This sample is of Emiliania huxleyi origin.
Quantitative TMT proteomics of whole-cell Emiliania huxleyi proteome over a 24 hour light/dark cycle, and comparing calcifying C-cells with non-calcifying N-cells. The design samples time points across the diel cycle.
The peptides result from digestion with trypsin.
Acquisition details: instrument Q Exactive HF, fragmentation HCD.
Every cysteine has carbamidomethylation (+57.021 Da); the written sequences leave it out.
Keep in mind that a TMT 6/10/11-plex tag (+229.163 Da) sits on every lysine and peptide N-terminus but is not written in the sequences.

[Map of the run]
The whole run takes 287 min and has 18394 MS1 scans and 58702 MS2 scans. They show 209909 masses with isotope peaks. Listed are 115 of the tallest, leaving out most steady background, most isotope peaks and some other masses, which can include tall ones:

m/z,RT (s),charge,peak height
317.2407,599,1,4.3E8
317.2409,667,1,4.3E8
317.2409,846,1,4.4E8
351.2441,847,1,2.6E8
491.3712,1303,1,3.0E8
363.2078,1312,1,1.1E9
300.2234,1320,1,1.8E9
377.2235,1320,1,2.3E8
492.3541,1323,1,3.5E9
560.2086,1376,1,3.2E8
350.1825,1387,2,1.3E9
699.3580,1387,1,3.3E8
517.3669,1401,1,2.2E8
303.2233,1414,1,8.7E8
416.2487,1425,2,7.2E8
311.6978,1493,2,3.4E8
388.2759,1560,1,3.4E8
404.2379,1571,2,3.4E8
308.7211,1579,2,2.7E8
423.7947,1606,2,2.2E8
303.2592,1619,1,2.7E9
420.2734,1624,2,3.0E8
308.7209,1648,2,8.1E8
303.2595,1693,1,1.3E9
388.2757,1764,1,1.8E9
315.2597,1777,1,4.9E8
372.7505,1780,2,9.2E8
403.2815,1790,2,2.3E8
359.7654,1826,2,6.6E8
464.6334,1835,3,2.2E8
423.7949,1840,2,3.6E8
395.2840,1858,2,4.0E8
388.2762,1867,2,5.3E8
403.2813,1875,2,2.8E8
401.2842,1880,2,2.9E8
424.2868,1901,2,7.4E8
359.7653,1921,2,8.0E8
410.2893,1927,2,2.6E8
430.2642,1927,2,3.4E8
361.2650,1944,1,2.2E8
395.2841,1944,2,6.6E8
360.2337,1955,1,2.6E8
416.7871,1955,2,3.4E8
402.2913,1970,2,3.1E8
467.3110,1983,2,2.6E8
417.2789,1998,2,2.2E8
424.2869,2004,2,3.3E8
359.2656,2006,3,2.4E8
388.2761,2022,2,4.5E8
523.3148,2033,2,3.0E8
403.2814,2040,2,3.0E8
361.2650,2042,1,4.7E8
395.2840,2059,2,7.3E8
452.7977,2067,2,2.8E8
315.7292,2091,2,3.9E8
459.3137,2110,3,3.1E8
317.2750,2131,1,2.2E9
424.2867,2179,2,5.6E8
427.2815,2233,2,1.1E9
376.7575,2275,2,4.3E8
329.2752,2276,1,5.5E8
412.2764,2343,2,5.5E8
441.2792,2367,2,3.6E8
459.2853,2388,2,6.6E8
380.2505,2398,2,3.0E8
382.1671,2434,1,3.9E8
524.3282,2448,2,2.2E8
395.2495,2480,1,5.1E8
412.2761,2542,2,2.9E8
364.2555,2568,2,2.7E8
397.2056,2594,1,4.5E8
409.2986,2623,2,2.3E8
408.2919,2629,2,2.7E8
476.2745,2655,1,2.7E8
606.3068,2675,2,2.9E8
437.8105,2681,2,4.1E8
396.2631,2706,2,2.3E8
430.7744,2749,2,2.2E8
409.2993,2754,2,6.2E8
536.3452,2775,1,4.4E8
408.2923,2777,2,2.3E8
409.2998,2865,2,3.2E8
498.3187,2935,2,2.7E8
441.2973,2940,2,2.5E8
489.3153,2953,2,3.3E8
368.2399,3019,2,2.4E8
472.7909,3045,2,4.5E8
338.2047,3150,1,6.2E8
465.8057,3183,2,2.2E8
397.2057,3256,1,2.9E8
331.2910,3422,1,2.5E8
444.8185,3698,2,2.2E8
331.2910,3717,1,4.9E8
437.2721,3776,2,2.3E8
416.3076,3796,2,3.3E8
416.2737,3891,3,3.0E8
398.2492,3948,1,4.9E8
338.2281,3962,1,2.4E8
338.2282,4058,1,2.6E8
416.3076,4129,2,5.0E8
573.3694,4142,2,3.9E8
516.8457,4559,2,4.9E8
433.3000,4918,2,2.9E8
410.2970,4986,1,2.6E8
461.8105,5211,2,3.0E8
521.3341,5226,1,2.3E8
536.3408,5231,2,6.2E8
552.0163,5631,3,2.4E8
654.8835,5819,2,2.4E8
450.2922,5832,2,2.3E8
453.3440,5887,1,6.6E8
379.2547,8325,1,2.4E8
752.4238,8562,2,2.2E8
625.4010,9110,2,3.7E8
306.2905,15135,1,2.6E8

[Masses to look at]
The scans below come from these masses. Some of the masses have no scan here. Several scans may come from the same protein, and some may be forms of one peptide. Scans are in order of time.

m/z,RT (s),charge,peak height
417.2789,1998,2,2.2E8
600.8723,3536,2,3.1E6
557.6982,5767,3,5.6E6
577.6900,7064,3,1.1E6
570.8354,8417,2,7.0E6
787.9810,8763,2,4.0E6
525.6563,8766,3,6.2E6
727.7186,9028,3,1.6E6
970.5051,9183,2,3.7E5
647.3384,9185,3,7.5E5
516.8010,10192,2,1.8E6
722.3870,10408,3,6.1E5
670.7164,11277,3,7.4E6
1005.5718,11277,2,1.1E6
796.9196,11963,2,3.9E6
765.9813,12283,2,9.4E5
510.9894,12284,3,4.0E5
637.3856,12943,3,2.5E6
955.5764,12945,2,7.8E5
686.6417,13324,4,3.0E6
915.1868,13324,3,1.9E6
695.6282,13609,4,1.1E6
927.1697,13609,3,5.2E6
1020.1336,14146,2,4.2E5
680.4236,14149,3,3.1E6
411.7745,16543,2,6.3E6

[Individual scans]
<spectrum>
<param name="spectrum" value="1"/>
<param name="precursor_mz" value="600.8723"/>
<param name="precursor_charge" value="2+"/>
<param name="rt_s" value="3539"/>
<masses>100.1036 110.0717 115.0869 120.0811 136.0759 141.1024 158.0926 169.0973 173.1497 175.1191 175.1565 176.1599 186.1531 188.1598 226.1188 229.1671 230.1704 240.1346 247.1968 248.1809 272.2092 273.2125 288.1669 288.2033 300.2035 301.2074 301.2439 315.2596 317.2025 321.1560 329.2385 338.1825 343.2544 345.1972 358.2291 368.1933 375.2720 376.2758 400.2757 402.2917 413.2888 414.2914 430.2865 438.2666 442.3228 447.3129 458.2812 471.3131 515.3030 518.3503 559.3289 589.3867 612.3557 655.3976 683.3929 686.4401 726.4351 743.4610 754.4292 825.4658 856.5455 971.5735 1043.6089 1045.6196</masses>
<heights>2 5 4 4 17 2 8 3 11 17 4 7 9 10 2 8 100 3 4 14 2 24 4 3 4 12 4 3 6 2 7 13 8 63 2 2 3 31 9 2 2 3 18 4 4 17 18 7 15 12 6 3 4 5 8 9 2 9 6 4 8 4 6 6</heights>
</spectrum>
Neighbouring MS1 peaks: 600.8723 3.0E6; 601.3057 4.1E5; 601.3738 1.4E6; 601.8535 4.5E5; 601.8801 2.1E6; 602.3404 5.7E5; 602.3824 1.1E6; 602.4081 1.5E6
Fragment matches:
226.1188	int(GPA)
230.1704	tag ion
240.1346	int(PAA)
317.2025	a(1)
345.1972	b(1)
376.2758	y(1)
430.2865	a(2)
447.3129	y(2)
458.2812	b(2)
515.3030	b(3)
518.3503	y(3)
589.3867	y(4)
612.3557	b(4)
655.3976	a(5)
683.3929	b(5)
686.4401	y(5)
726.4351	y(6)-NH3
743.4610	y(6)
754.4292	b(6)
825.4658	b(7)
856.5455	y(7)
First choice: DLGPAAAK (confidence 0.99)

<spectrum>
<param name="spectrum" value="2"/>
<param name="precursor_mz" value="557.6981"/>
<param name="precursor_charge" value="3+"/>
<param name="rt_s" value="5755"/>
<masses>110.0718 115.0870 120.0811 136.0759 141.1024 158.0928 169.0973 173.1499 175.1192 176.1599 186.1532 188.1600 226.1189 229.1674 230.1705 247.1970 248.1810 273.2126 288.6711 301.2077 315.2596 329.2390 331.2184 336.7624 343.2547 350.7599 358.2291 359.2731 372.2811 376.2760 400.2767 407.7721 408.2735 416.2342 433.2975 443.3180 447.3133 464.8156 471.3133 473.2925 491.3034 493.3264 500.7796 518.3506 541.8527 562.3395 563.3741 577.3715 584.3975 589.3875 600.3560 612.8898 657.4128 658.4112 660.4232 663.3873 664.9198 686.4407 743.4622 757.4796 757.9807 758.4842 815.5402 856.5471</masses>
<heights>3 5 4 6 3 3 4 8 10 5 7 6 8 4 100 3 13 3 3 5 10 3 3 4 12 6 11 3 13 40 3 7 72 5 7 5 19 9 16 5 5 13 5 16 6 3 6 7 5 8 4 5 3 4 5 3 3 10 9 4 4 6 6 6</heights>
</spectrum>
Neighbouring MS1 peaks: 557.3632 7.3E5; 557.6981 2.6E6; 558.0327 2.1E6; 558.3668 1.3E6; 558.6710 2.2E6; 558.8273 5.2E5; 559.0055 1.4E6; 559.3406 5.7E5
Compared with scan 1, the neutral mass is about 470.34 Da heavier. Shared peaks include scan 1's y(1), y(2), y(3), y(4), y(5), y(6) and y(7). Shifted by that mass: scan 1's b(1) to 815.5402 (b(3) here).
Fragment matches:
141.1024	int(PA-CO)
169.0973	int(PA)
226.1189	int(GPA)
230.1705	tag ion
315.2596	a(1)
343.2547	b(1)
350.7599	b(2)^2
376.2760	y(1)
408.2735	b(3)^2
447.3133	y(2)
464.8156	b(4)^2
473.2925	int(KD)
493.3264	b(5)^2
518.3506	y(3)
541.8527	b(6)^2
577.3715	b(7)^2
589.3875	y(4)
612.8898	b(8)^2
664.9198	y(9)^2
686.4407	y(5)
743.4622	y(6)
815.5402	b(3)
856.5471	y(7)
First choice: IKDLGPAAAK (confidence 0.99)

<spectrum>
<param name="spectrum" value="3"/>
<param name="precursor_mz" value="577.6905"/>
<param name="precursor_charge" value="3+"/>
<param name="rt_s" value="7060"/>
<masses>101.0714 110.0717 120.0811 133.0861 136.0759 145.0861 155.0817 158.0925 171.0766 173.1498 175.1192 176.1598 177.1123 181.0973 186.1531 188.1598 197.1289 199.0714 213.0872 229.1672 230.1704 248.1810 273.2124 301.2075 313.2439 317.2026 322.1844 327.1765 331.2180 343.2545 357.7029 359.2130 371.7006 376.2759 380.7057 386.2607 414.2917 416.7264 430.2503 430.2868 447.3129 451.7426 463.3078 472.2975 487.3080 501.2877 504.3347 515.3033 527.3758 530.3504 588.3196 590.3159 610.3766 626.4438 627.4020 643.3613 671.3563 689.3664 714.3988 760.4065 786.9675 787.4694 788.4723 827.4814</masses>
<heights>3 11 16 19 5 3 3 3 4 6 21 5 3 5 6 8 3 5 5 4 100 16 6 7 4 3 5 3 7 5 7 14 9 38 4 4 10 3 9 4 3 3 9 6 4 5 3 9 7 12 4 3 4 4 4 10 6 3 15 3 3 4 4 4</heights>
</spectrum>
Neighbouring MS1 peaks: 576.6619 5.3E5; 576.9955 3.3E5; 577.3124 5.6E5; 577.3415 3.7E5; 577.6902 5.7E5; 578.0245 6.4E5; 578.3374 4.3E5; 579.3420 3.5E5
Fragment matches:
158.0925	y(1)-NH3
175.1192	y(1)
230.1704	tag ion
331.2180	a(1)
359.2130	b(1)
430.2503	b(2)
501.2877	b(3)
588.3196	b(4)
671.3563	b(5)-H2O
689.3664	b(5)
760.4065	b(6)
First choice: EAASTAAAALLKR (confidence 0.90)

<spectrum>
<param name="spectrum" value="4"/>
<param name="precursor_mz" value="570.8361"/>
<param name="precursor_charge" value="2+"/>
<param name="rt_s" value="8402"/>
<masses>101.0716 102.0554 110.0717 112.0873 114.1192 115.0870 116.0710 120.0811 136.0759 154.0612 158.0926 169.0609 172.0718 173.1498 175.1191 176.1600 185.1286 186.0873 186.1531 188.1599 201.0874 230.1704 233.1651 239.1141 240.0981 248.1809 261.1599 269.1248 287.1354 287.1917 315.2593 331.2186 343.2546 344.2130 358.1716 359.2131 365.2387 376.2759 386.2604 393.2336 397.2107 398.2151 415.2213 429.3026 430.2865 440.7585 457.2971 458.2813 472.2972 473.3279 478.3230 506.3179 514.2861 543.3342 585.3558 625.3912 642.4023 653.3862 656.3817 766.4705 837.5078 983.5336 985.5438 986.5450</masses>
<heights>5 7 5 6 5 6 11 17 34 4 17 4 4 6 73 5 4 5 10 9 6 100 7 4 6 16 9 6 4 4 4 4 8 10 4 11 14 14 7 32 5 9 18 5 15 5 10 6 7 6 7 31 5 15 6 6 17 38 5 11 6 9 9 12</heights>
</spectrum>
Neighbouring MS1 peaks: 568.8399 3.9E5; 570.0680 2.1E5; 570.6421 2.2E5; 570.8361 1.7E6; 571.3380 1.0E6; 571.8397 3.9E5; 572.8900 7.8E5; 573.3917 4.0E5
Fragment matches:
102.0554	Imm-E
112.0873	Imm-R-NH3
120.0811	Imm-F
136.0759	Imm-Y
158.0926	y(1)-NH3
175.1191	y(1)
230.1704	tag ion
287.1354	y(2)-NH3
358.1716	y(3)-NH3
365.2387	a(1)
393.2336	b(1)
478.3230	a(2)
506.3179	b(2)
625.3912	a(3)
653.3862	b(3)
766.4705	b(4)
837.5078	b(5)
First choice: YIFLAER (confidence 0.99)

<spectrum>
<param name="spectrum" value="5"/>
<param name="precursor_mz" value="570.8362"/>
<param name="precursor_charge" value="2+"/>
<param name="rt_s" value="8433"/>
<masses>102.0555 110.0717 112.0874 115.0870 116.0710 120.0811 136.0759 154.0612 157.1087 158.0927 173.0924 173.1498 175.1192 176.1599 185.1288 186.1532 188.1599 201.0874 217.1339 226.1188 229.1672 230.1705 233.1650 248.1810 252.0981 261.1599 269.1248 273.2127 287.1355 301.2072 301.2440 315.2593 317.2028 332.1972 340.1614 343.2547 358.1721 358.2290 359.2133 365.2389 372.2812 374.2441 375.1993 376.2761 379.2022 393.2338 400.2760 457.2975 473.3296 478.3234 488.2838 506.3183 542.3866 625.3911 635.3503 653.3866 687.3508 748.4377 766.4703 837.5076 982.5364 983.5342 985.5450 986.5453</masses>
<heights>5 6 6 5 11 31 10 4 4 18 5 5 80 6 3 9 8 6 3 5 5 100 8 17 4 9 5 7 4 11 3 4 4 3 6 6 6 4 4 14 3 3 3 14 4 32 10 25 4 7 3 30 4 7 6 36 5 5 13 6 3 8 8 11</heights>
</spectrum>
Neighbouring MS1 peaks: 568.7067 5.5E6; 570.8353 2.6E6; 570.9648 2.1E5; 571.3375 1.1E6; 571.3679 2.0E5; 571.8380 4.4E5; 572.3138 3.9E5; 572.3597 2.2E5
Same precursor as scan 4. Shared peaks include scan 4's b(1), b(2), b(3), b(4), b(5) and y(1).
Fragment matches:
102.0555	Imm-E
112.0874	Imm-R-NH3
120.0811	Imm-F
136.0759	Imm-Y
157.1087	y(1)-H2O
158.0927	y(1)-NH3
173.0924	int(AE-CO)
175.1192	y(1)
185.1288	int(LA)
201.0874	int(AE)
230.1705	tag ion
233.1650	int(IF-CO)
261.1599	int(IF)
287.1355	y(2)-NH3
332.1972	int(FLA)
358.1721	y(3)-NH3
365.2389	a(1)
374.2441	int(IFL)
375.1993	y(3)
393.2338	b(1)
478.3234	a(2)
488.2838	y(4)
506.3183	b(2)
625.3911	a(3)
635.3503	y(5)
653.3866	b(3)
748.4377	y(6)
766.4703	b(4)
837.5076	b(5)
First choice: YIFLAER (confidence 0.99)

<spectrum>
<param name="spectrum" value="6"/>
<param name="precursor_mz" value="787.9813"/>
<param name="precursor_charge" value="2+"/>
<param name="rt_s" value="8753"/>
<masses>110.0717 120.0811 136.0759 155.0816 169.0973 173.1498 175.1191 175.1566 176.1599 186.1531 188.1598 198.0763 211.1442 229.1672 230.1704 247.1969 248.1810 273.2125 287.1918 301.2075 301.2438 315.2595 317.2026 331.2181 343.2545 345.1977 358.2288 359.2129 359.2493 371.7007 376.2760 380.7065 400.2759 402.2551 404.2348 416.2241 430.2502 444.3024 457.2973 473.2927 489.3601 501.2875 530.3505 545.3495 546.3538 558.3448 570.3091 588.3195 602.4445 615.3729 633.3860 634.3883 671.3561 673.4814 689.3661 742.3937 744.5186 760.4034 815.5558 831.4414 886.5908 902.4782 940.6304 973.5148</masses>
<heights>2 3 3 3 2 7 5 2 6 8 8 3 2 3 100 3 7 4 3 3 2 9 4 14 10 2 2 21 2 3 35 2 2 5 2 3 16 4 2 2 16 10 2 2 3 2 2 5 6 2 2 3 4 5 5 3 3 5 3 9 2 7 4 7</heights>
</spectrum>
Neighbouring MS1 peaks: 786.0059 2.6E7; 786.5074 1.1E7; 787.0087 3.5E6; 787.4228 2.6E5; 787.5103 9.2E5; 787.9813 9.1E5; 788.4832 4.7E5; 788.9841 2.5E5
Against scan 3, this peptide measures about 156.10 Da lighter. The peaks in common include that scan's b(1), b(2), b(3), b(4), b(5) and b(6).
Fragment matches:
230.1704	tag ion
331.2181	a(1)
359.2129	b(1)
359.2493	y(1)-NH3
376.2760	y(1)
402.2551	a(2)
430.2502	b(2)
473.2927	a(3)
489.3601	y(2)
501.2875	b(3)
570.3091	b(4)-H2O
588.3195	b(4)
602.4445	y(3)
671.3561	b(5)-H2O
673.4814	y(4)
689.3661	b(5)
742.3937	b(6)-H2O
744.5186	y(5)
760.4034	b(6)
815.5558	y(6)
831.4414	b(7)
886.5908	y(7)
902.4782	b(8)
973.5148	b(9)
First choice: EAASTAAAALLK (confidence 0.99)

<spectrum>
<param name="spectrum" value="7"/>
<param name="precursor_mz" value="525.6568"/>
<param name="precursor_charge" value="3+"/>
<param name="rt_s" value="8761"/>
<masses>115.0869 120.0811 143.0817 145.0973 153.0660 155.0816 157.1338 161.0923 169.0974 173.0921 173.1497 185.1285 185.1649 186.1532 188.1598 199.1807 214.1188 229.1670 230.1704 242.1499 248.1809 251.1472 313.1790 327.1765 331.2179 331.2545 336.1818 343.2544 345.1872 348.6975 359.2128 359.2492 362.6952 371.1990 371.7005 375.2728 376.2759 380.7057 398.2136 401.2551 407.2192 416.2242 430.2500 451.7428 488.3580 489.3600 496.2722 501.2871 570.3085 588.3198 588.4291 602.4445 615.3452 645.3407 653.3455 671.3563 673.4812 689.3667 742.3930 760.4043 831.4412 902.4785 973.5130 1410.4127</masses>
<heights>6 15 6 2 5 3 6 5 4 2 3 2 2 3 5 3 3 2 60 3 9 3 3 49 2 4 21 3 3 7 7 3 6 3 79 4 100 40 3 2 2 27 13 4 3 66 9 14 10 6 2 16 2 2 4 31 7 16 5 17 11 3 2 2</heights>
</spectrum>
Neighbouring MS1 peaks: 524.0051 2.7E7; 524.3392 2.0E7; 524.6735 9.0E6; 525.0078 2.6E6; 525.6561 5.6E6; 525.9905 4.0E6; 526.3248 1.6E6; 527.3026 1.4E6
The same neutral mass as scan 6, at another charge and at about the same time. Recurring here: scan 6's b(6), b(7), b(8), b(9), y(1), y(2), y(3) and y(4).
Fragment matches:
115.0869	int(AA-CO)
143.0817	int(AA)
145.0973	int(TA-CO)
155.0816	int(TA-H2O)
157.1338	int(AL-CO)
173.0921	int(TA)
185.1285	int(AL)
214.1188	int(AAA)
230.1704	tag ion
331.2179	a(1)
359.2128	b(1)
359.2492	y(1)-NH3
376.2759	y(1)
430.2500	b(2)
489.3600	y(2)
501.2871	b(3)
570.3085	b(4)-H2O
588.3198	b(4)
602.4445	y(3)
671.3563	b(5)-H2O
673.4812	y(4)
689.3667	b(5)
742.3930	b(6)-H2O
760.4043	b(6)
831.4412	b(7)
902.4785	b(8)
973.5130	b(9)
First choice: EAASTAAAALLK (confidence 0.99)

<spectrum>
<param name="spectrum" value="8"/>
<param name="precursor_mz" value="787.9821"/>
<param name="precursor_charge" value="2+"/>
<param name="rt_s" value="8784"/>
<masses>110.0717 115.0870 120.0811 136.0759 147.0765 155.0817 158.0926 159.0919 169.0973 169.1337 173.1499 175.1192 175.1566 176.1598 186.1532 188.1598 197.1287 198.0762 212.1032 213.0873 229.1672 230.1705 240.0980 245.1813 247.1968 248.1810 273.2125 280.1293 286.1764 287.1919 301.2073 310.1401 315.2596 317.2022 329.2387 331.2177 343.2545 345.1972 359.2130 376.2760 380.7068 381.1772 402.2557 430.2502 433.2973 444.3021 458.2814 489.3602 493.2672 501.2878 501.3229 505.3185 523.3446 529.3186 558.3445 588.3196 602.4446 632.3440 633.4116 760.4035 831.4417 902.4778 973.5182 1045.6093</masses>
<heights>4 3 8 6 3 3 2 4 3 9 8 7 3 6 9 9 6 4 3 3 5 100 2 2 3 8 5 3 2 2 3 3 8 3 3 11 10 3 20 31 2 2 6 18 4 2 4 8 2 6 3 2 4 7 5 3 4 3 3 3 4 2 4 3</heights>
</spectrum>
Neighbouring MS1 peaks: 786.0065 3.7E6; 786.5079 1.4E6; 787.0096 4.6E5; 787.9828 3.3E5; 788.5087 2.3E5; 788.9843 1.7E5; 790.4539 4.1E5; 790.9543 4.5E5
The same neutral mass as scan 7, in a different charge state and at about the same time. The peaks in common include that scan's b(4), b(6), b(7), b(8), b(9), y(1), y(2) and y(3).
Fragment matches:
230.1705	tag ion
331.2177	a(1)
359.2130	b(1)
376.2760	y(1)
402.2557	a(2)
430.2502	b(2)
489.3602	y(2)
501.2878	b(3)
588.3196	b(4)
602.4446	y(3)
760.4035	b(6)
831.4417	b(7)
902.4778	b(8)
973.5182	b(9)
First choice: EAASTAAAALLK (confidence 0.99)

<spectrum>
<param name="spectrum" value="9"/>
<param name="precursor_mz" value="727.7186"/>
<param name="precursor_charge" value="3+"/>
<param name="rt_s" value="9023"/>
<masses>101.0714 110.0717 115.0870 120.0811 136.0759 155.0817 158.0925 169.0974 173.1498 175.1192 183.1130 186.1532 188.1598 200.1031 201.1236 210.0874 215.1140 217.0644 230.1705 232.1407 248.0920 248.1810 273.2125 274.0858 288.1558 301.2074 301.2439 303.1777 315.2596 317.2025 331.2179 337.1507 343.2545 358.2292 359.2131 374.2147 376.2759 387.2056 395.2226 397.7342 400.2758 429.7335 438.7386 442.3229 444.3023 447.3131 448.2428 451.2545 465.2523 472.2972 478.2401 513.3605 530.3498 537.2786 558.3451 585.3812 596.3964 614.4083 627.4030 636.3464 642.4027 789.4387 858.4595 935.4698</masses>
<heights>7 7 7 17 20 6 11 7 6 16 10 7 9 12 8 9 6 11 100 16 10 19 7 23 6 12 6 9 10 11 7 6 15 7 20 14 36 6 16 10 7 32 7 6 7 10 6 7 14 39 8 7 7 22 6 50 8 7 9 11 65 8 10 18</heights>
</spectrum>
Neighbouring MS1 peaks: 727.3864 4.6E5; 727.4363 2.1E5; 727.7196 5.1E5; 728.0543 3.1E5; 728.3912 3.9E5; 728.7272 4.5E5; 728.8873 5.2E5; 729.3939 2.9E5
Fragment matches:
101.0714	Imm-Q
136.0759	Imm-Y
158.0925	y(1)-NH3
175.1192	y(1)
200.1031	int(AAG)
215.1140	y(2)-NH3
230.1705	tag ion
232.1407	y(2)
303.1777	y(3)
331.2179	a(1)
359.2131	b(1)
374.2147	y(4)
444.3023	a(2)
472.2972	b(2)
537.2786	y(5)
585.3812	b(3)
614.4083	a(4)
636.3464	y(6)
642.4027	b(4)
789.4387	b(5)
858.4595	b(6)-H2O
935.4698	y(9)
First choice: ELLGM[Oxidation]SAAQVGNQVYAAGR as its M+1 isotope (confidence 0.99)

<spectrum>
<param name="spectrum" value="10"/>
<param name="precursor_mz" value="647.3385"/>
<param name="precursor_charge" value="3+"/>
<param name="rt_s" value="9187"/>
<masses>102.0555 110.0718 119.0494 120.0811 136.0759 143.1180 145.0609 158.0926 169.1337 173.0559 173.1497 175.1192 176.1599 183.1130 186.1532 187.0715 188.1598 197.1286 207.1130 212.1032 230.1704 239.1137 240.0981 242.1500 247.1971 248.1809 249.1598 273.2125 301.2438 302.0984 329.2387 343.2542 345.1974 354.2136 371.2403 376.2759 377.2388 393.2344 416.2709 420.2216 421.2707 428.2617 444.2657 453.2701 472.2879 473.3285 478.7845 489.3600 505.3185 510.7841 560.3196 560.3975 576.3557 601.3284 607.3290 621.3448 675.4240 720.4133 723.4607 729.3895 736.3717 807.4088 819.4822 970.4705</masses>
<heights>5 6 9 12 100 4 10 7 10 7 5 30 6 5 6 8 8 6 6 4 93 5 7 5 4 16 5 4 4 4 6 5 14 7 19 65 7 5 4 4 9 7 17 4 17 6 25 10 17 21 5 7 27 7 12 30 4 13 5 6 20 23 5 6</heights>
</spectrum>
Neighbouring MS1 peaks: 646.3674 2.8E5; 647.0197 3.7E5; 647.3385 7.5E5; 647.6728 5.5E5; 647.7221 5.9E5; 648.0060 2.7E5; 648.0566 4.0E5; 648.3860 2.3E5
Fragment matches:
102.0555	Imm-E
136.0759	Imm-Y
158.0926	y(1)-NH3
175.1192	y(1)
230.1704	tag ion
345.1974	b(1)
354.2136	y(3)-NH3
371.2403	y(3)
416.2709	a(2)
420.2216	y(7)-H2O^2
444.2657	b(2)
472.2879	y(4)
601.3284	y(5)
607.3290	b(3)
729.3895	y(6)
736.3717	b(4)
807.4088	b(5)
970.4705	b(6)
First choice: DVYEAYLQQETPVR (confidence 0.99)

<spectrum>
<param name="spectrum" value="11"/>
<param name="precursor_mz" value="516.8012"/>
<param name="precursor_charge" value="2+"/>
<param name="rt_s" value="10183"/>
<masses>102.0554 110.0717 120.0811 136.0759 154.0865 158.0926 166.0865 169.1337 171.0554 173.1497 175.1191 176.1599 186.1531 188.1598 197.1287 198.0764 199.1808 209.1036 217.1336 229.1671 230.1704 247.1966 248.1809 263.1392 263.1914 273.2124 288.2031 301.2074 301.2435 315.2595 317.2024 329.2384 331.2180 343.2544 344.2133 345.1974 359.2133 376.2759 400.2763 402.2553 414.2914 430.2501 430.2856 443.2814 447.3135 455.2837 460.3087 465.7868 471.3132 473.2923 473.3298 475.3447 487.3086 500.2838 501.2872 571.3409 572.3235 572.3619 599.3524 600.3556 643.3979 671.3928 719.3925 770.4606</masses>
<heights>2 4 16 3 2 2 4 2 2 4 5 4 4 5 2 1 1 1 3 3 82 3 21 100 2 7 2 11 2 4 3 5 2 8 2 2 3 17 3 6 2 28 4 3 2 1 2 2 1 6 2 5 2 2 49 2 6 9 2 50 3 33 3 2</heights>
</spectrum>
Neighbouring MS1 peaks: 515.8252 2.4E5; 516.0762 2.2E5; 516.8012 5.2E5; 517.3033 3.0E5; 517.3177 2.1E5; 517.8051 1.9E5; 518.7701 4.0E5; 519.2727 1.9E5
Fragment matches:
102.0554	Imm-E
120.0811	Imm-F
166.0865	y(1)
169.1337	int(VP-CO)
197.1287	int(VP)
230.1704	tag ion
263.1392	y(2)
273.2124	a(1)
301.2074	b(1)
402.2553	a(2)
430.2501	b(2)
473.2923	a(3)
501.2872	b(3)
572.3619	a(4)
600.3556	b(4)
643.3979	a(5)
671.3928	b(5)
770.4606	b(6)
First choice: AEAVAVPF (confidence 0.99)

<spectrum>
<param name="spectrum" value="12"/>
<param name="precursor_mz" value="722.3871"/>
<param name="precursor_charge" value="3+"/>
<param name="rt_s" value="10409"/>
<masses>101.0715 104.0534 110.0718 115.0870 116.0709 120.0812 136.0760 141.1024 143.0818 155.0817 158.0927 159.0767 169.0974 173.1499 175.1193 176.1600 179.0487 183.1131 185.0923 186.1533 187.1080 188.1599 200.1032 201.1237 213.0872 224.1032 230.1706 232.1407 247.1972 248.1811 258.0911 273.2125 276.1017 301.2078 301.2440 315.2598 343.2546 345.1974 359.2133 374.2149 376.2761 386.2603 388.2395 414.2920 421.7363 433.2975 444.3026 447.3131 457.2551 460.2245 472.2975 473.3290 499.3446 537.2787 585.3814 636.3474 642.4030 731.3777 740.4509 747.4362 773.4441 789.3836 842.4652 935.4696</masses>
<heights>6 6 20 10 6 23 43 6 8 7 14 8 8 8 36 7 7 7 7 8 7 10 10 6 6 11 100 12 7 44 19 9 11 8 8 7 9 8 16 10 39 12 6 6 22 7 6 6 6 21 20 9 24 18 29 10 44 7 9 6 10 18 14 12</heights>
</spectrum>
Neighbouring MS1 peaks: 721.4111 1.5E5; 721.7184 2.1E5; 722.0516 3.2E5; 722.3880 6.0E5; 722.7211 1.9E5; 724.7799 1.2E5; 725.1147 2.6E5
Fragment matches:
101.0715	Imm-Q
104.0534	Imm-M
136.0760	Imm-Y
158.0927	y(1)-NH3
175.1193	y(1)
200.1032	int(AAG)
230.1706	tag ion
232.1407	y(2)
258.0911	int(GMS-H2O)
276.1017	int(GMS)
359.2133	b(1)
374.2149	y(4)
444.3026	a(2)
472.2975	b(2)
537.2787	y(5)
585.3814	b(3)
636.3474	y(6)
642.4030	b(4)
773.4441	b(5)
842.4652	b(6)-H2O
935.4696	y(9)
First choice: ELLGMSAAQVGNQVYAAGR as its M+1 isotope (confidence 0.99)

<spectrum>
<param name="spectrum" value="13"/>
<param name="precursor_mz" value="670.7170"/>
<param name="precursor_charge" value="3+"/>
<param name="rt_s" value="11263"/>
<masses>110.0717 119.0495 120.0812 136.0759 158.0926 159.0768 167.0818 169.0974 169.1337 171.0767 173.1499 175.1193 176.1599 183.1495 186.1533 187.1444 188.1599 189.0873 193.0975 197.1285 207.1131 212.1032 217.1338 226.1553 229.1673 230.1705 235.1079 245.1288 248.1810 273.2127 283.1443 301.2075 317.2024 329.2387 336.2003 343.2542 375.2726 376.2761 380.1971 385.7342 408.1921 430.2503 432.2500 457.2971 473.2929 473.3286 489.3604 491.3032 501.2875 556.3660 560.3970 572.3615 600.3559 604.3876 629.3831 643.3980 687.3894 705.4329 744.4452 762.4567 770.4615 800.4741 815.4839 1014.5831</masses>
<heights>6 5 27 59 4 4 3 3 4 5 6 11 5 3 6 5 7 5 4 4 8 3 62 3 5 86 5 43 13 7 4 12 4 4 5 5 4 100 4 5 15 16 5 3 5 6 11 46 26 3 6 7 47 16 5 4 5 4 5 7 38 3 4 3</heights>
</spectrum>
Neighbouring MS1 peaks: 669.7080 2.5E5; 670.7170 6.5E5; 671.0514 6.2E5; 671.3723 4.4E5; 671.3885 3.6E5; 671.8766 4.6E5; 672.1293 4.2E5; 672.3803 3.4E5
Relative to scan 11, the neutral mass is about 977.54 Da heavier. Recurring here: that scan's b(1), b(2), b(3), b(4) and b(6).
Fragment matches:
120.0812	Imm-F
136.0759	Imm-Y
159.0768	int(GT)
169.1337	int(VP-CO)
197.1285	int(VP)
207.1131	int(YA-CO)
217.1338	int(PF-CO)
230.1705	tag ion
235.1079	int(YA)
245.1288	int(PF)
273.2127	a(1)
301.2075	b(1)
376.2761	y(1)
408.1921	int(PFY)
430.2503	b(2)
473.2929	a(3)
491.3032	y(2)
501.2875	b(3)
572.3615	a(4)
600.3559	b(4)
604.3876	y(3)
705.4329	y(4)
744.4452	y(5)-H2O
762.4567	y(5)
770.4615	b(6)
815.4839	y(6)-H2O
1014.5831	b(8)
First choice: AEAVAVPFYAGTLDK (confidence 0.99)

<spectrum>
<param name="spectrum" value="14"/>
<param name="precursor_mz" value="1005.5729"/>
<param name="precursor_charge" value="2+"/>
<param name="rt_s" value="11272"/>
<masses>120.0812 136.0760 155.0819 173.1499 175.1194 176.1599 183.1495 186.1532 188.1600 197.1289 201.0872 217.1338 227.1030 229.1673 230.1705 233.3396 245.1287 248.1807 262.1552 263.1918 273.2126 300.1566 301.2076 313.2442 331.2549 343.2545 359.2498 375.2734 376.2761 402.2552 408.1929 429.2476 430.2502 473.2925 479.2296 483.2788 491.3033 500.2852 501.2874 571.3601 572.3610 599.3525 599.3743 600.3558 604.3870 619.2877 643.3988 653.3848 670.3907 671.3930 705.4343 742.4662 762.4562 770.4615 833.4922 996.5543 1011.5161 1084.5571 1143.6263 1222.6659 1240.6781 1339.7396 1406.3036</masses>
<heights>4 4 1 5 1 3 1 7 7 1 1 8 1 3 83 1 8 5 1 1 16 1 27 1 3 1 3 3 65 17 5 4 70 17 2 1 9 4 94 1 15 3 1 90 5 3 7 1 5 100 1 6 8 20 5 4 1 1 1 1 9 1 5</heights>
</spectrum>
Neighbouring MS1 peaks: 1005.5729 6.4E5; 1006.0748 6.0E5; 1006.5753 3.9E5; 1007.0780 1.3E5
Same neutral mass as scan 13, in a different charge state and at about the same time. The peaks in common include that scan's b(3), b(4), b(6), y(1), y(2), y(3), y(4) and y(5).
Fragment matches:
120.0812	Imm-F
136.0760	Imm-Y
197.1289	int(VP)
201.0872	int(EA)
217.1338	int(PF-CO)
230.1705	tag ion
245.1287	int(PF)
273.2126	a(1)
300.1566	int(EAV)
301.2076	b(1)
359.2498	y(1)-NH3
376.2761	y(1)
402.2552	a(2)
408.1929	int(PFY)
430.2502	b(2)
473.2925	a(3)
479.2296	int(PFYA)
483.2788	b(3)-H2O
491.3033	y(2)
501.2874	b(3)
572.3610	a(4)
600.3558	b(4)
604.3870	y(3)
643.3988	a(5)
653.3848	b(5)-H2O
671.3930	b(5)
705.4343	y(4)
742.4662	a(6)
762.4562	y(5)
770.4615	b(6)
833.4922	y(6)
996.5543	y(7)
1143.6263	y(8)
1222.6659	y(9)-H2O
1240.6781	y(9)
1339.7396	y(10)
First choice: AEAVAVPFYAGTLDK (confidence 0.99)

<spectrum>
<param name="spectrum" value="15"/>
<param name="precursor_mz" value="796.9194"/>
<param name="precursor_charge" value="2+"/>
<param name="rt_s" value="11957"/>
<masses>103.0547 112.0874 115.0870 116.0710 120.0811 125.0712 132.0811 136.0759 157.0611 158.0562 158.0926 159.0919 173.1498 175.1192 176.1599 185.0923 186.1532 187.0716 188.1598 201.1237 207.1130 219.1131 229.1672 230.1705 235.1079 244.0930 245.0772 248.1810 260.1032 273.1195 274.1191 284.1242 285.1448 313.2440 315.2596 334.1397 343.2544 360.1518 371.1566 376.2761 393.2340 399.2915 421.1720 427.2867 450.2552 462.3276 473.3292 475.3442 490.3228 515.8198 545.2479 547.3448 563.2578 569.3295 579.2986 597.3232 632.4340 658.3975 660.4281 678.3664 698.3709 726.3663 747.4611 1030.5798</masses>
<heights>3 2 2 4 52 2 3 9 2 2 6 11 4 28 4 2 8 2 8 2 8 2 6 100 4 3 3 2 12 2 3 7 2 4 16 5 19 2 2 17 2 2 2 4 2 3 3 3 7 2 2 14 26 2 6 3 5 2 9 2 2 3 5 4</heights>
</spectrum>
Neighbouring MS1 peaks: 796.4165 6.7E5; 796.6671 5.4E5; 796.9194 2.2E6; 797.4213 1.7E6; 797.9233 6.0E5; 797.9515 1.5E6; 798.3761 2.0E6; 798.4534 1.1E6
Fragment matches:
112.0874	Imm-R-NH3
120.0811	Imm-F
158.0926	y(1)-NH3
159.0919	Imm-W
175.1192	y(1)
185.0923	int(SP)
187.0716	int(AD)
201.1237	int(LS)
230.1705	tag ion
273.1195	y(2)-NH3
274.1191	int(WS)
284.1242	int(PAD)
315.2596	a(1)
343.2544	b(1)
360.1518	y(3)-NH3
371.1566	int(SPAD)
462.3276	a(2)
490.3228	b(2)
545.2479	y(4)-H2O
547.3448	b(3)
563.2578	y(4)
632.4340	a(4)
660.4281	b(4)
747.4611	b(5)
1030.5798	b(8)
First choice: LFGLSPADWSDR (confidence 0.99)

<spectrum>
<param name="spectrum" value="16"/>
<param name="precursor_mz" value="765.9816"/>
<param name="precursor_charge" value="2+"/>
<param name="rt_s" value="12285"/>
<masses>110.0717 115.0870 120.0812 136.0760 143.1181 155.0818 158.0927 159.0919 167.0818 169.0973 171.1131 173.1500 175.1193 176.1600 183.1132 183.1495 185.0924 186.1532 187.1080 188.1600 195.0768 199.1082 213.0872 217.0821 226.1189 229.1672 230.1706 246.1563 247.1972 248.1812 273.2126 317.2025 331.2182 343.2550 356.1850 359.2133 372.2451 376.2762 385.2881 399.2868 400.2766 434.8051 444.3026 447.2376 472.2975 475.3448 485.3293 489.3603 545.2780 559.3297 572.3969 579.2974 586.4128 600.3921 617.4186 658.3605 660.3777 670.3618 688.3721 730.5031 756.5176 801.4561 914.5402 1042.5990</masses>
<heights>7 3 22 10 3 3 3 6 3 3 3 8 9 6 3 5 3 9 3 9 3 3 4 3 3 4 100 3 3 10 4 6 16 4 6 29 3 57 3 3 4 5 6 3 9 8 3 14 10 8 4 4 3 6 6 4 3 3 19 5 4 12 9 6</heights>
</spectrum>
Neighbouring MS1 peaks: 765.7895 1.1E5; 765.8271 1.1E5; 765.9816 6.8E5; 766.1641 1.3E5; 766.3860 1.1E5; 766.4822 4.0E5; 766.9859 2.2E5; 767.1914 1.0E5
Fragment matches:
230.1706	tag ion
331.2182	a(1)
359.2133	b(1)
376.2762	y(1)
444.3026	a(2)
472.2975	b(2)
489.3603	y(2)
559.3297	b(3)
600.3921	y(3)-NH3
617.4186	y(3)
660.3777	a(4)
670.3618	b(4)-H2O
688.3721	b(4)
730.5031	y(4)
801.4561	b(5)
914.5402	b(6)
1042.5990	b(7)
First choice: ELSELLQLK (confidence 0.99)

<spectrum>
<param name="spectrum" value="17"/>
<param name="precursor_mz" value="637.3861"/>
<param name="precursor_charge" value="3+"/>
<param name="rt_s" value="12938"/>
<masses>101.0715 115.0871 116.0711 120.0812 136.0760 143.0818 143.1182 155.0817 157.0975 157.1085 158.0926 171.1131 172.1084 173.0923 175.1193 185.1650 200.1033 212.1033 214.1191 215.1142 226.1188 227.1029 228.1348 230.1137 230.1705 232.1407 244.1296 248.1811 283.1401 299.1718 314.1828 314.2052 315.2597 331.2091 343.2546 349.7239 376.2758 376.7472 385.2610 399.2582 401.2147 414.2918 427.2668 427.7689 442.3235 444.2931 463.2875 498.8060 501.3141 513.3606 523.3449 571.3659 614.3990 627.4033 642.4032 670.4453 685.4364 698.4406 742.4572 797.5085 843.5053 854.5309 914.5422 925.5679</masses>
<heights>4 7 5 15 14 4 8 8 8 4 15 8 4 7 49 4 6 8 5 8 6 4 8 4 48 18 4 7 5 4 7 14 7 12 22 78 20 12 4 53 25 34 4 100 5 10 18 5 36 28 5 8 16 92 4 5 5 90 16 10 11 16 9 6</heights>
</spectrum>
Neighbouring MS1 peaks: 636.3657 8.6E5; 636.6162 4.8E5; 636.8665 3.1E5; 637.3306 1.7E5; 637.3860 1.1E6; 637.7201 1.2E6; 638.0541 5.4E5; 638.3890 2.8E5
Fragment matches:
115.0871	int(AA-CO)
143.0818	int(AA)
143.1182	int(AV-CO)
155.0817	int(AT-H2O)
157.0975	int(VG)
157.1085	y(1)-H2O
158.0926	y(1)-NH3
171.1131	int(AV)
173.0923	int(AT)
175.1193	y(1)
200.1033	int(GAA)
212.1033	int(ATG-H2O)
214.1191	int(VN)
215.1142	y(2)-NH3
226.1188	int(AAT-H2O)
228.1348	int(AVG)
230.1137	int(ATG)
230.1705	tag ion
232.1407	y(2)
244.1296	int(AAT)
299.1718	int(AVGA)
314.1828	y(3)-NH3
315.2597	a(1)
331.2091	y(3)
343.2546	b(1)
414.2918	b(2)
427.2668	y(4)-NH3
444.2931	y(4)
501.3141	y(5)
513.3606	b(3)
614.3990	y(6)
627.4033	b(4)
670.4453	a(5)
685.4364	y(7)
698.4406	b(5)
742.4572	y(8)
797.5085	b(6)
843.5053	y(9)
854.5309	b(7)
914.5422	y(10)
925.5679	b(8)
First choice: IAVNAVGAAATGALGLVGR (confidence 0.99)

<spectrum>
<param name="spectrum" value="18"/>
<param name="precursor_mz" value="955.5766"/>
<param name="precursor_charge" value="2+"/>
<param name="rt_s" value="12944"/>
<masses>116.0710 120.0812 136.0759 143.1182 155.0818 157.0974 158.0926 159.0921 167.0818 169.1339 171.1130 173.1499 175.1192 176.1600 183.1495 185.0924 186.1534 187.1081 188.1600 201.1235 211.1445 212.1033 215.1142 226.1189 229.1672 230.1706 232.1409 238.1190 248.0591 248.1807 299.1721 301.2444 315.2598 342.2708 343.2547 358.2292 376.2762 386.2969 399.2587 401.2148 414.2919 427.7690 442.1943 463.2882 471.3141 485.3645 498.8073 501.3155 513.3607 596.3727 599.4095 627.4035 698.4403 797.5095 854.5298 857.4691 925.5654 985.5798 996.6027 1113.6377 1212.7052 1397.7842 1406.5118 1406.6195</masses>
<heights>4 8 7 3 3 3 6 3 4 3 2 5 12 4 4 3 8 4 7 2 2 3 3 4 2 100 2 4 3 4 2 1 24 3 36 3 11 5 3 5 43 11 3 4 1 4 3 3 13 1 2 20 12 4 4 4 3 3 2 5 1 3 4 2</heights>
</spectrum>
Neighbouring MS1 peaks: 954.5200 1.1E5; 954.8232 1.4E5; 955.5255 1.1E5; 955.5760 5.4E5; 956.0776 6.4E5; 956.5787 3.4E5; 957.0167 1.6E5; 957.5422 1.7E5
The same neutral mass as scan 17, in a different charge state and at about the same time. The peaks in common include that scan's b(4), b(5), b(6), b(7), b(8), y(1), y(2) and y(5).
Fragment matches:
143.1182	int(AV-CO)
157.0974	int(VG)
158.0926	y(1)-NH3
171.1130	int(AV)
175.1192	y(1)
215.1142	y(2)-NH3
230.1706	tag ion
232.1409	y(2)
299.1721	int(AVGA)
315.2598	a(1)
343.2547	b(1)
386.2969	a(2)
414.2919	b(2)
485.3645	a(3)
501.3155	y(5)
513.3607	b(3)
599.4095	a(4)
627.4035	b(4)
698.4403	b(5)
797.5095	b(6)
854.5298	b(7)
925.5654	b(8)
985.5798	y(11)
996.6027	b(9)
1113.6377	y(13)
1212.7052	y(14)
1397.7842	y(16)
First choice: IAVNAVGAAATGALGLVGR (confidence 0.99)

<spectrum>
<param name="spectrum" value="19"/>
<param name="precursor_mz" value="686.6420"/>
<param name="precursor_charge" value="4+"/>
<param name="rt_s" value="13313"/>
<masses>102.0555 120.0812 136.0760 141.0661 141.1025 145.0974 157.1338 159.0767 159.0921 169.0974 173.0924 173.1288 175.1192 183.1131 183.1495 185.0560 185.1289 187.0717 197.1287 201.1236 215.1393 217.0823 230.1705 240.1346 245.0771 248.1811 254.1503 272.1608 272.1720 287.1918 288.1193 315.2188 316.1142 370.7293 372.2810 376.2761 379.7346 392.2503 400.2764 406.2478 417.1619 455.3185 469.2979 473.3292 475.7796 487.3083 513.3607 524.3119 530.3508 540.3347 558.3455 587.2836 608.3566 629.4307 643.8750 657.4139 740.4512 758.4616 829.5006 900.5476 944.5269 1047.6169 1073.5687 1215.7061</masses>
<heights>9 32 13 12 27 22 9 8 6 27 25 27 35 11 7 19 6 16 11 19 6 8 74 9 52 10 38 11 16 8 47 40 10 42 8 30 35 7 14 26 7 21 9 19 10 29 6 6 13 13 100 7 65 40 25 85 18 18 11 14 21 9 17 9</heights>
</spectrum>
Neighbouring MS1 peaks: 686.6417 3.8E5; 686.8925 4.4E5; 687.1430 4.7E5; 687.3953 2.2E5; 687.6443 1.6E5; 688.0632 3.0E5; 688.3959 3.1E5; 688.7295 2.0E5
Fragment matches:
102.0555	Imm-E
120.0812	Imm-F
141.0661	int(SA-H2O)
141.1025	int(AP-CO)
145.0974	int(TA-CO)
157.1338	int(IA-CO)
159.0767	int(SA)
169.0974	int(AP)
173.0924	int(TA)
173.1288	int(LS-CO)
175.1192	y(1)
183.1131	int(LS-H2O)
185.1289	int(IA)
187.0717	int(AD)
201.1236	int(LS)
217.0823	int(DE-CO)
230.1705	tag ion
240.1346	int(APA)
245.0771	int(DE)
254.1503	int(LSA-H2O)
272.1608	int(LSA)
272.1720	y(2)
287.1918	b(1)
288.1193	int(TAD)
315.2188	y(3)^2
316.1142	int(ADE)
372.2810	a(2)
400.2764	b(2)
417.1619	int(TADE)
455.3185	int(KP)
469.2979	b(3)-H2O
487.3083	b(3)
524.3119	y(7)^2
530.3508	a(4)
540.3347	b(4)-H2O
558.3455	b(4)
587.2836	int(PAFGVD)
608.3566	y(9)^2
629.4307	y(3)
643.8750	y(10)^2
657.4139	b(5)
740.4512	b(6)-H2O
758.4616	b(6)
829.5006	b(7)
900.5476	y(6)
944.5269	b(8)
1047.6169	y(7)
1073.5687	b(9)
1215.7061	y(9)
First choice: GLSAVTADEIASLAPAFGVDKPR (confidence 0.99)

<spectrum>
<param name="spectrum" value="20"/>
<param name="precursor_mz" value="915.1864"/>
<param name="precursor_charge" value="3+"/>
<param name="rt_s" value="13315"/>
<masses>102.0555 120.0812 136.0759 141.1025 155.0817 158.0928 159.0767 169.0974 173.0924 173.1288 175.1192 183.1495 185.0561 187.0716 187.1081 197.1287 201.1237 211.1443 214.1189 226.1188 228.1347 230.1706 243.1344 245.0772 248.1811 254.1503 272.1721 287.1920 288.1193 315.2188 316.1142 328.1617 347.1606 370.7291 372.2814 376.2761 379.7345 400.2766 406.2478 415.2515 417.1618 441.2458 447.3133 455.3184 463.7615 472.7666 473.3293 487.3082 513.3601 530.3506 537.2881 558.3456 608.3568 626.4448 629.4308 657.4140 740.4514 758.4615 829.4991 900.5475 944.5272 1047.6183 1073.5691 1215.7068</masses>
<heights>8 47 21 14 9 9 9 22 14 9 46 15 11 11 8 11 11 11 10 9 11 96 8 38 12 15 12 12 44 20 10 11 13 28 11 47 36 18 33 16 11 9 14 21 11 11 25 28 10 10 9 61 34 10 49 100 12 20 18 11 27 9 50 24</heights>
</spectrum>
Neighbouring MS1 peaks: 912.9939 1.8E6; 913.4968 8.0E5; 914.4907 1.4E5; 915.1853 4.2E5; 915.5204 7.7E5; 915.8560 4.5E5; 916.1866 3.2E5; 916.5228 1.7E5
Same neutral mass as scan 19, in a different charge state and at about the same time. Recurring here: that scan's y(1), y(2), y(3), y(3)^2, y(6), y(7), y(9) and y(9)^2.
Fragment matches:
102.0555	Imm-E
120.0812	Imm-F
141.1025	int(AP-CO)
155.0817	int(TA-H2O)
158.0928	y(1)-NH3
159.0767	int(SA)
169.0974	int(AP)
173.0924	int(TA)
173.1288	int(LS-CO)
175.1192	y(1)
187.0716	int(AD)
201.1237	int(LS)
230.1706	tag ion
243.1344	int(EI)
245.0772	int(DE)
272.1721	y(2)
287.1920	b(1)
288.1193	int(TAD)
315.2188	y(3)^2
316.1142	int(ADE)
372.2814	a(2)
400.2766	b(2)
417.1618	int(TADE)
455.3184	int(KP)
487.3082	b(3)
530.3506	a(4)
558.3456	b(4)
608.3568	y(9)^2
629.4308	y(3)
657.4140	b(5)
740.4514	b(6)-H2O
758.4615	b(6)
829.4991	b(7)
900.5475	y(6)
944.5272	b(8)
1047.6183	y(7)
1073.5691	b(9)
1215.7068	y(9)
First choice: GLSAVTADEIASLAPAFGVDKPR (confidence 0.99)

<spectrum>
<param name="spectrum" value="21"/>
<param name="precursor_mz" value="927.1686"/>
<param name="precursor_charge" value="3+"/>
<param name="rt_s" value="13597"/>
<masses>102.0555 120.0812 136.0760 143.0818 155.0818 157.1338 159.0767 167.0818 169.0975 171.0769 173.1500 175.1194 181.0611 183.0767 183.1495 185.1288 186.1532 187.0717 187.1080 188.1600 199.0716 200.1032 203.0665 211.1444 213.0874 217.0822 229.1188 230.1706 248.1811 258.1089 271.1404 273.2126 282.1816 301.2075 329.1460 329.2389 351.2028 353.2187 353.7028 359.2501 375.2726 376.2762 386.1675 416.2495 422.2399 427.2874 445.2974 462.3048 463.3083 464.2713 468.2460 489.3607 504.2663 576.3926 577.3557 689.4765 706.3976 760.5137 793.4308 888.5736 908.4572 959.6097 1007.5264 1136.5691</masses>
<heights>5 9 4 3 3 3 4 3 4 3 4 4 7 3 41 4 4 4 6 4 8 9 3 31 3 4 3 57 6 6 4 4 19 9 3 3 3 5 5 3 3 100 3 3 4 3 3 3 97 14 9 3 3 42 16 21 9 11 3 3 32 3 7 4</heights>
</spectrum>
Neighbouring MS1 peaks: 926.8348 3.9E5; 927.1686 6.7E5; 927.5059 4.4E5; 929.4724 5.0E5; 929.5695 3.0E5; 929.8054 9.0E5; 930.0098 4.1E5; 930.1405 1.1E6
Fragment matches:
102.0555	Imm-E
136.0760	Imm-Y
143.0818	int(AA)
157.1338	int(LA-CO)
159.0767	int(AD-CO)
183.1495	int(PL-CO)
185.1288	int(LA)
187.0717	int(AD)
199.0716	int(ES-H2O)
200.1032	int(AQ)
203.0665	int(SD)
211.1444	int(PL)
217.0822	int(ES)
229.1188	int(VE)
230.1706	tag ion
258.1089	int(AAD)
271.1404	int(AQA)
273.2126	a(1)
282.1816	int(PLA)
301.2075	b(1)
329.1460	int(AADA)
353.2187	int(PLAA)
359.2501	y(1)-NH3
376.2762	y(1)
386.1675	int(ADAQ)
445.2974	y(2)-H2O
463.3083	y(2)
464.2713	b(2)
468.2460	int(PLAAD)
576.3926	y(3)
577.3557	b(3)
689.4765	y(4)
706.3976	b(4)
760.5137	y(5)
793.4308	b(5)
888.5736	y(6)
908.4572	b(6)
959.6097	y(7)
1007.5264	b(7)
1136.5691	b(8)
First choice: AYLESDVESEPLAADAQALLSK as its M+1 isotope (confidence 0.99)

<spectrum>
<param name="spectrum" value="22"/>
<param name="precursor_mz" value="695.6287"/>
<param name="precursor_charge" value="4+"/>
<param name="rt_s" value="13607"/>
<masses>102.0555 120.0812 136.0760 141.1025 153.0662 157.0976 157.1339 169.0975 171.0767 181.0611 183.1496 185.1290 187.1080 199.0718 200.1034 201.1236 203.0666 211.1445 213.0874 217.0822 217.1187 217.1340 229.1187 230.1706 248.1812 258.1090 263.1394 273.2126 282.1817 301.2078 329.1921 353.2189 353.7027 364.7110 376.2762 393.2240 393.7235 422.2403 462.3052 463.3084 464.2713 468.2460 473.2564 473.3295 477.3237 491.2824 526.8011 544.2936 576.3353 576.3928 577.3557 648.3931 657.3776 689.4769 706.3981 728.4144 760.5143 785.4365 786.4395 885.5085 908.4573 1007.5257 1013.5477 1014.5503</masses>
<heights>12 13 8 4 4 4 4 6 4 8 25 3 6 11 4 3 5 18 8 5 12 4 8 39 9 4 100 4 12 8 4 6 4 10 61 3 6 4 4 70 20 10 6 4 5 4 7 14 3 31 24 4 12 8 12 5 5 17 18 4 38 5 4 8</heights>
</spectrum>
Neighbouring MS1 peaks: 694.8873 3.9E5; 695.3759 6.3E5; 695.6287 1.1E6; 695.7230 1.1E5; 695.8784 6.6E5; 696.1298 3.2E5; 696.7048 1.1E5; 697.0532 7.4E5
Fragment matches:
102.0555	Imm-E
136.0760	Imm-Y
230.1706	tag ion
258.1090	int(AAD)
273.2126	a(1)
282.1817	int(PLA)
301.2078	b(1)
353.2189	int(PLAA)
376.2762	y(1)
463.3084	y(2)
464.2713	b(2)
468.2460	int(PLAAD)
576.3928	y(3)
577.3557	b(3)
689.4769	y(4)
706.3981	b(4)
760.5143	y(5)
908.4573	b(6)
1007.5257	b(7)
First choice: AYLESDVESEPLAADAQALLSK as its M+1 isotope (confidence 0.99)

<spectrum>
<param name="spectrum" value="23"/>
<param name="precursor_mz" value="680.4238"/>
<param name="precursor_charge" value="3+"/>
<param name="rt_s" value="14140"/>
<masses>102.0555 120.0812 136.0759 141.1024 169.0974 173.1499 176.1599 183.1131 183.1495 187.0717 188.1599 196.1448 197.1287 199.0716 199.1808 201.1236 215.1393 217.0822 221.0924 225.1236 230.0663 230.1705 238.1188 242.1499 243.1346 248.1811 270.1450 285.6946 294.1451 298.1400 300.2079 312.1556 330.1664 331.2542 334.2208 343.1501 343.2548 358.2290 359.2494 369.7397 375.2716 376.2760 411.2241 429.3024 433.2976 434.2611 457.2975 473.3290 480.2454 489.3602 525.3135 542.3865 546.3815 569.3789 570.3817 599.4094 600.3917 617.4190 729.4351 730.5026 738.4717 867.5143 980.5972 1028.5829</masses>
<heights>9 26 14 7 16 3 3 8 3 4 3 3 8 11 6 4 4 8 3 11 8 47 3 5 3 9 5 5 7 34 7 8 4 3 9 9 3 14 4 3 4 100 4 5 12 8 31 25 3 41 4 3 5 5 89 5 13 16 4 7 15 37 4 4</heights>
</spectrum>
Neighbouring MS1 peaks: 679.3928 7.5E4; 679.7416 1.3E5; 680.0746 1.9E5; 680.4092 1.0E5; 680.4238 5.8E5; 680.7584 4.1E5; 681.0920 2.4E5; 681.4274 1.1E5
Relative to scan 16, this peptide measures about 508.30 Da heavier. Shared peaks include that scan's y(1), y(2), y(3) and y(4). Shifted by that mass: that scan's b(1) to 867.5143 (b(6) here), b(2) to 980.5972 (b(7) here).
Fragment matches:
102.0555	Imm-E
141.1024	int(PA-CO)
169.0974	int(PA)
183.1131	int(LS-H2O)
199.0716	int(SE-H2O)
201.1236	int(LS)
215.1393	int(EL-CO)
217.0822	int(SE)
225.1236	int(EL-H2O)
230.1705	tag ion
242.1499	int(LQ)
243.1346	int(EL)
298.1400	int(PAE)
312.1556	int(ELS-H2O)
330.1664	int(ELS)
358.2290	b(1)
359.2494	y(1)-NH3
376.2760	y(1)
411.2241	int(LPAE)
429.3024	a(2)
457.2975	b(2)
489.3602	y(2)
542.3865	a(3)
570.3817	b(3)
599.4094	y(3)-H2O
600.3917	y(3)-NH3
617.4190	y(3)
730.5026	y(4)
738.4717	b(5)
867.5143	b(6)
980.5972	b(7)
First choice: QVLPAELSELLQLK (confidence 0.99)

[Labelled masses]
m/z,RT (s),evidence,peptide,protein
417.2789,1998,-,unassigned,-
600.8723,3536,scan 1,DLGPAAAK,Tic110
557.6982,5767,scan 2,IKDLGPAAAK,Tic110
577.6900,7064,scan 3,EAASTAAAALLKR,Tic110
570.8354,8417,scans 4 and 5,YIFLAER,Tic110
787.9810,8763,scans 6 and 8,EAASTAAAALLK,Tic110
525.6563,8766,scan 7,EAASTAAAALLK,Tic110
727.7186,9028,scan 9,ELLGM[Oxidation]SAAQVGNQVYAAGR as its M+1 isotope,Tic110
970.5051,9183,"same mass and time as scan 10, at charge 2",DVYEAYLQQETPVR,Tic110
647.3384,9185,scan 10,DVYEAYLQQETPVR,Tic110
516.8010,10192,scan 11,AEAVAVPF,Tic110
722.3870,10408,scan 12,ELLGMSAAQVGNQVYAAGR as its M+1 isotope,Tic110
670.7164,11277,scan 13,AEAVAVPFYAGTLDK,Tic110
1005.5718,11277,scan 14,AEAVAVPFYAGTLDK,Tic110
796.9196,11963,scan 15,LFGLSPADWSDR,Tic110
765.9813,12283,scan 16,ELSELLQLK,Tic110
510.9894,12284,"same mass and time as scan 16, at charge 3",ELSELLQLK,Tic110
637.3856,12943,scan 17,IAVNAVGAAATGALGLVGR,Tic110
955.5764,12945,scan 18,IAVNAVGAAATGALGLVGR,Tic110
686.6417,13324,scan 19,GLSAVTADEIASLAPAFGVDKPR,Tic110
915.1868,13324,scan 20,GLSAVTADEIASLAPAFGVDKPR,Tic110
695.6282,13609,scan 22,AYLESDVESEPLAADAQALLSK as its M+1 isotope,Tic110
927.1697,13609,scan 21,AYLESDVESEPLAADAQALLSK as its M+1 isotope,Tic110
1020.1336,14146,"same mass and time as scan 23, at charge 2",QVLPAELSELLQLK,Tic110
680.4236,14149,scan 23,QVLPAELSELLQLK,Tic110
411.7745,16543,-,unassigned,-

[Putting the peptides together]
- Scans 1, 2, 3, 4, 5, 6, 7, 8, 9, 10, 11, 12, 13, 14, 15, 16, 17, 18, 19, 20, 21, 22 and 23: 15 peptides of Tic110 (Tic110, R1ELU4). These scans cover residues 46-59, 62-71, 94-112, 121-156, 177-209, 217-245 and 266-292 of its 1064 residues.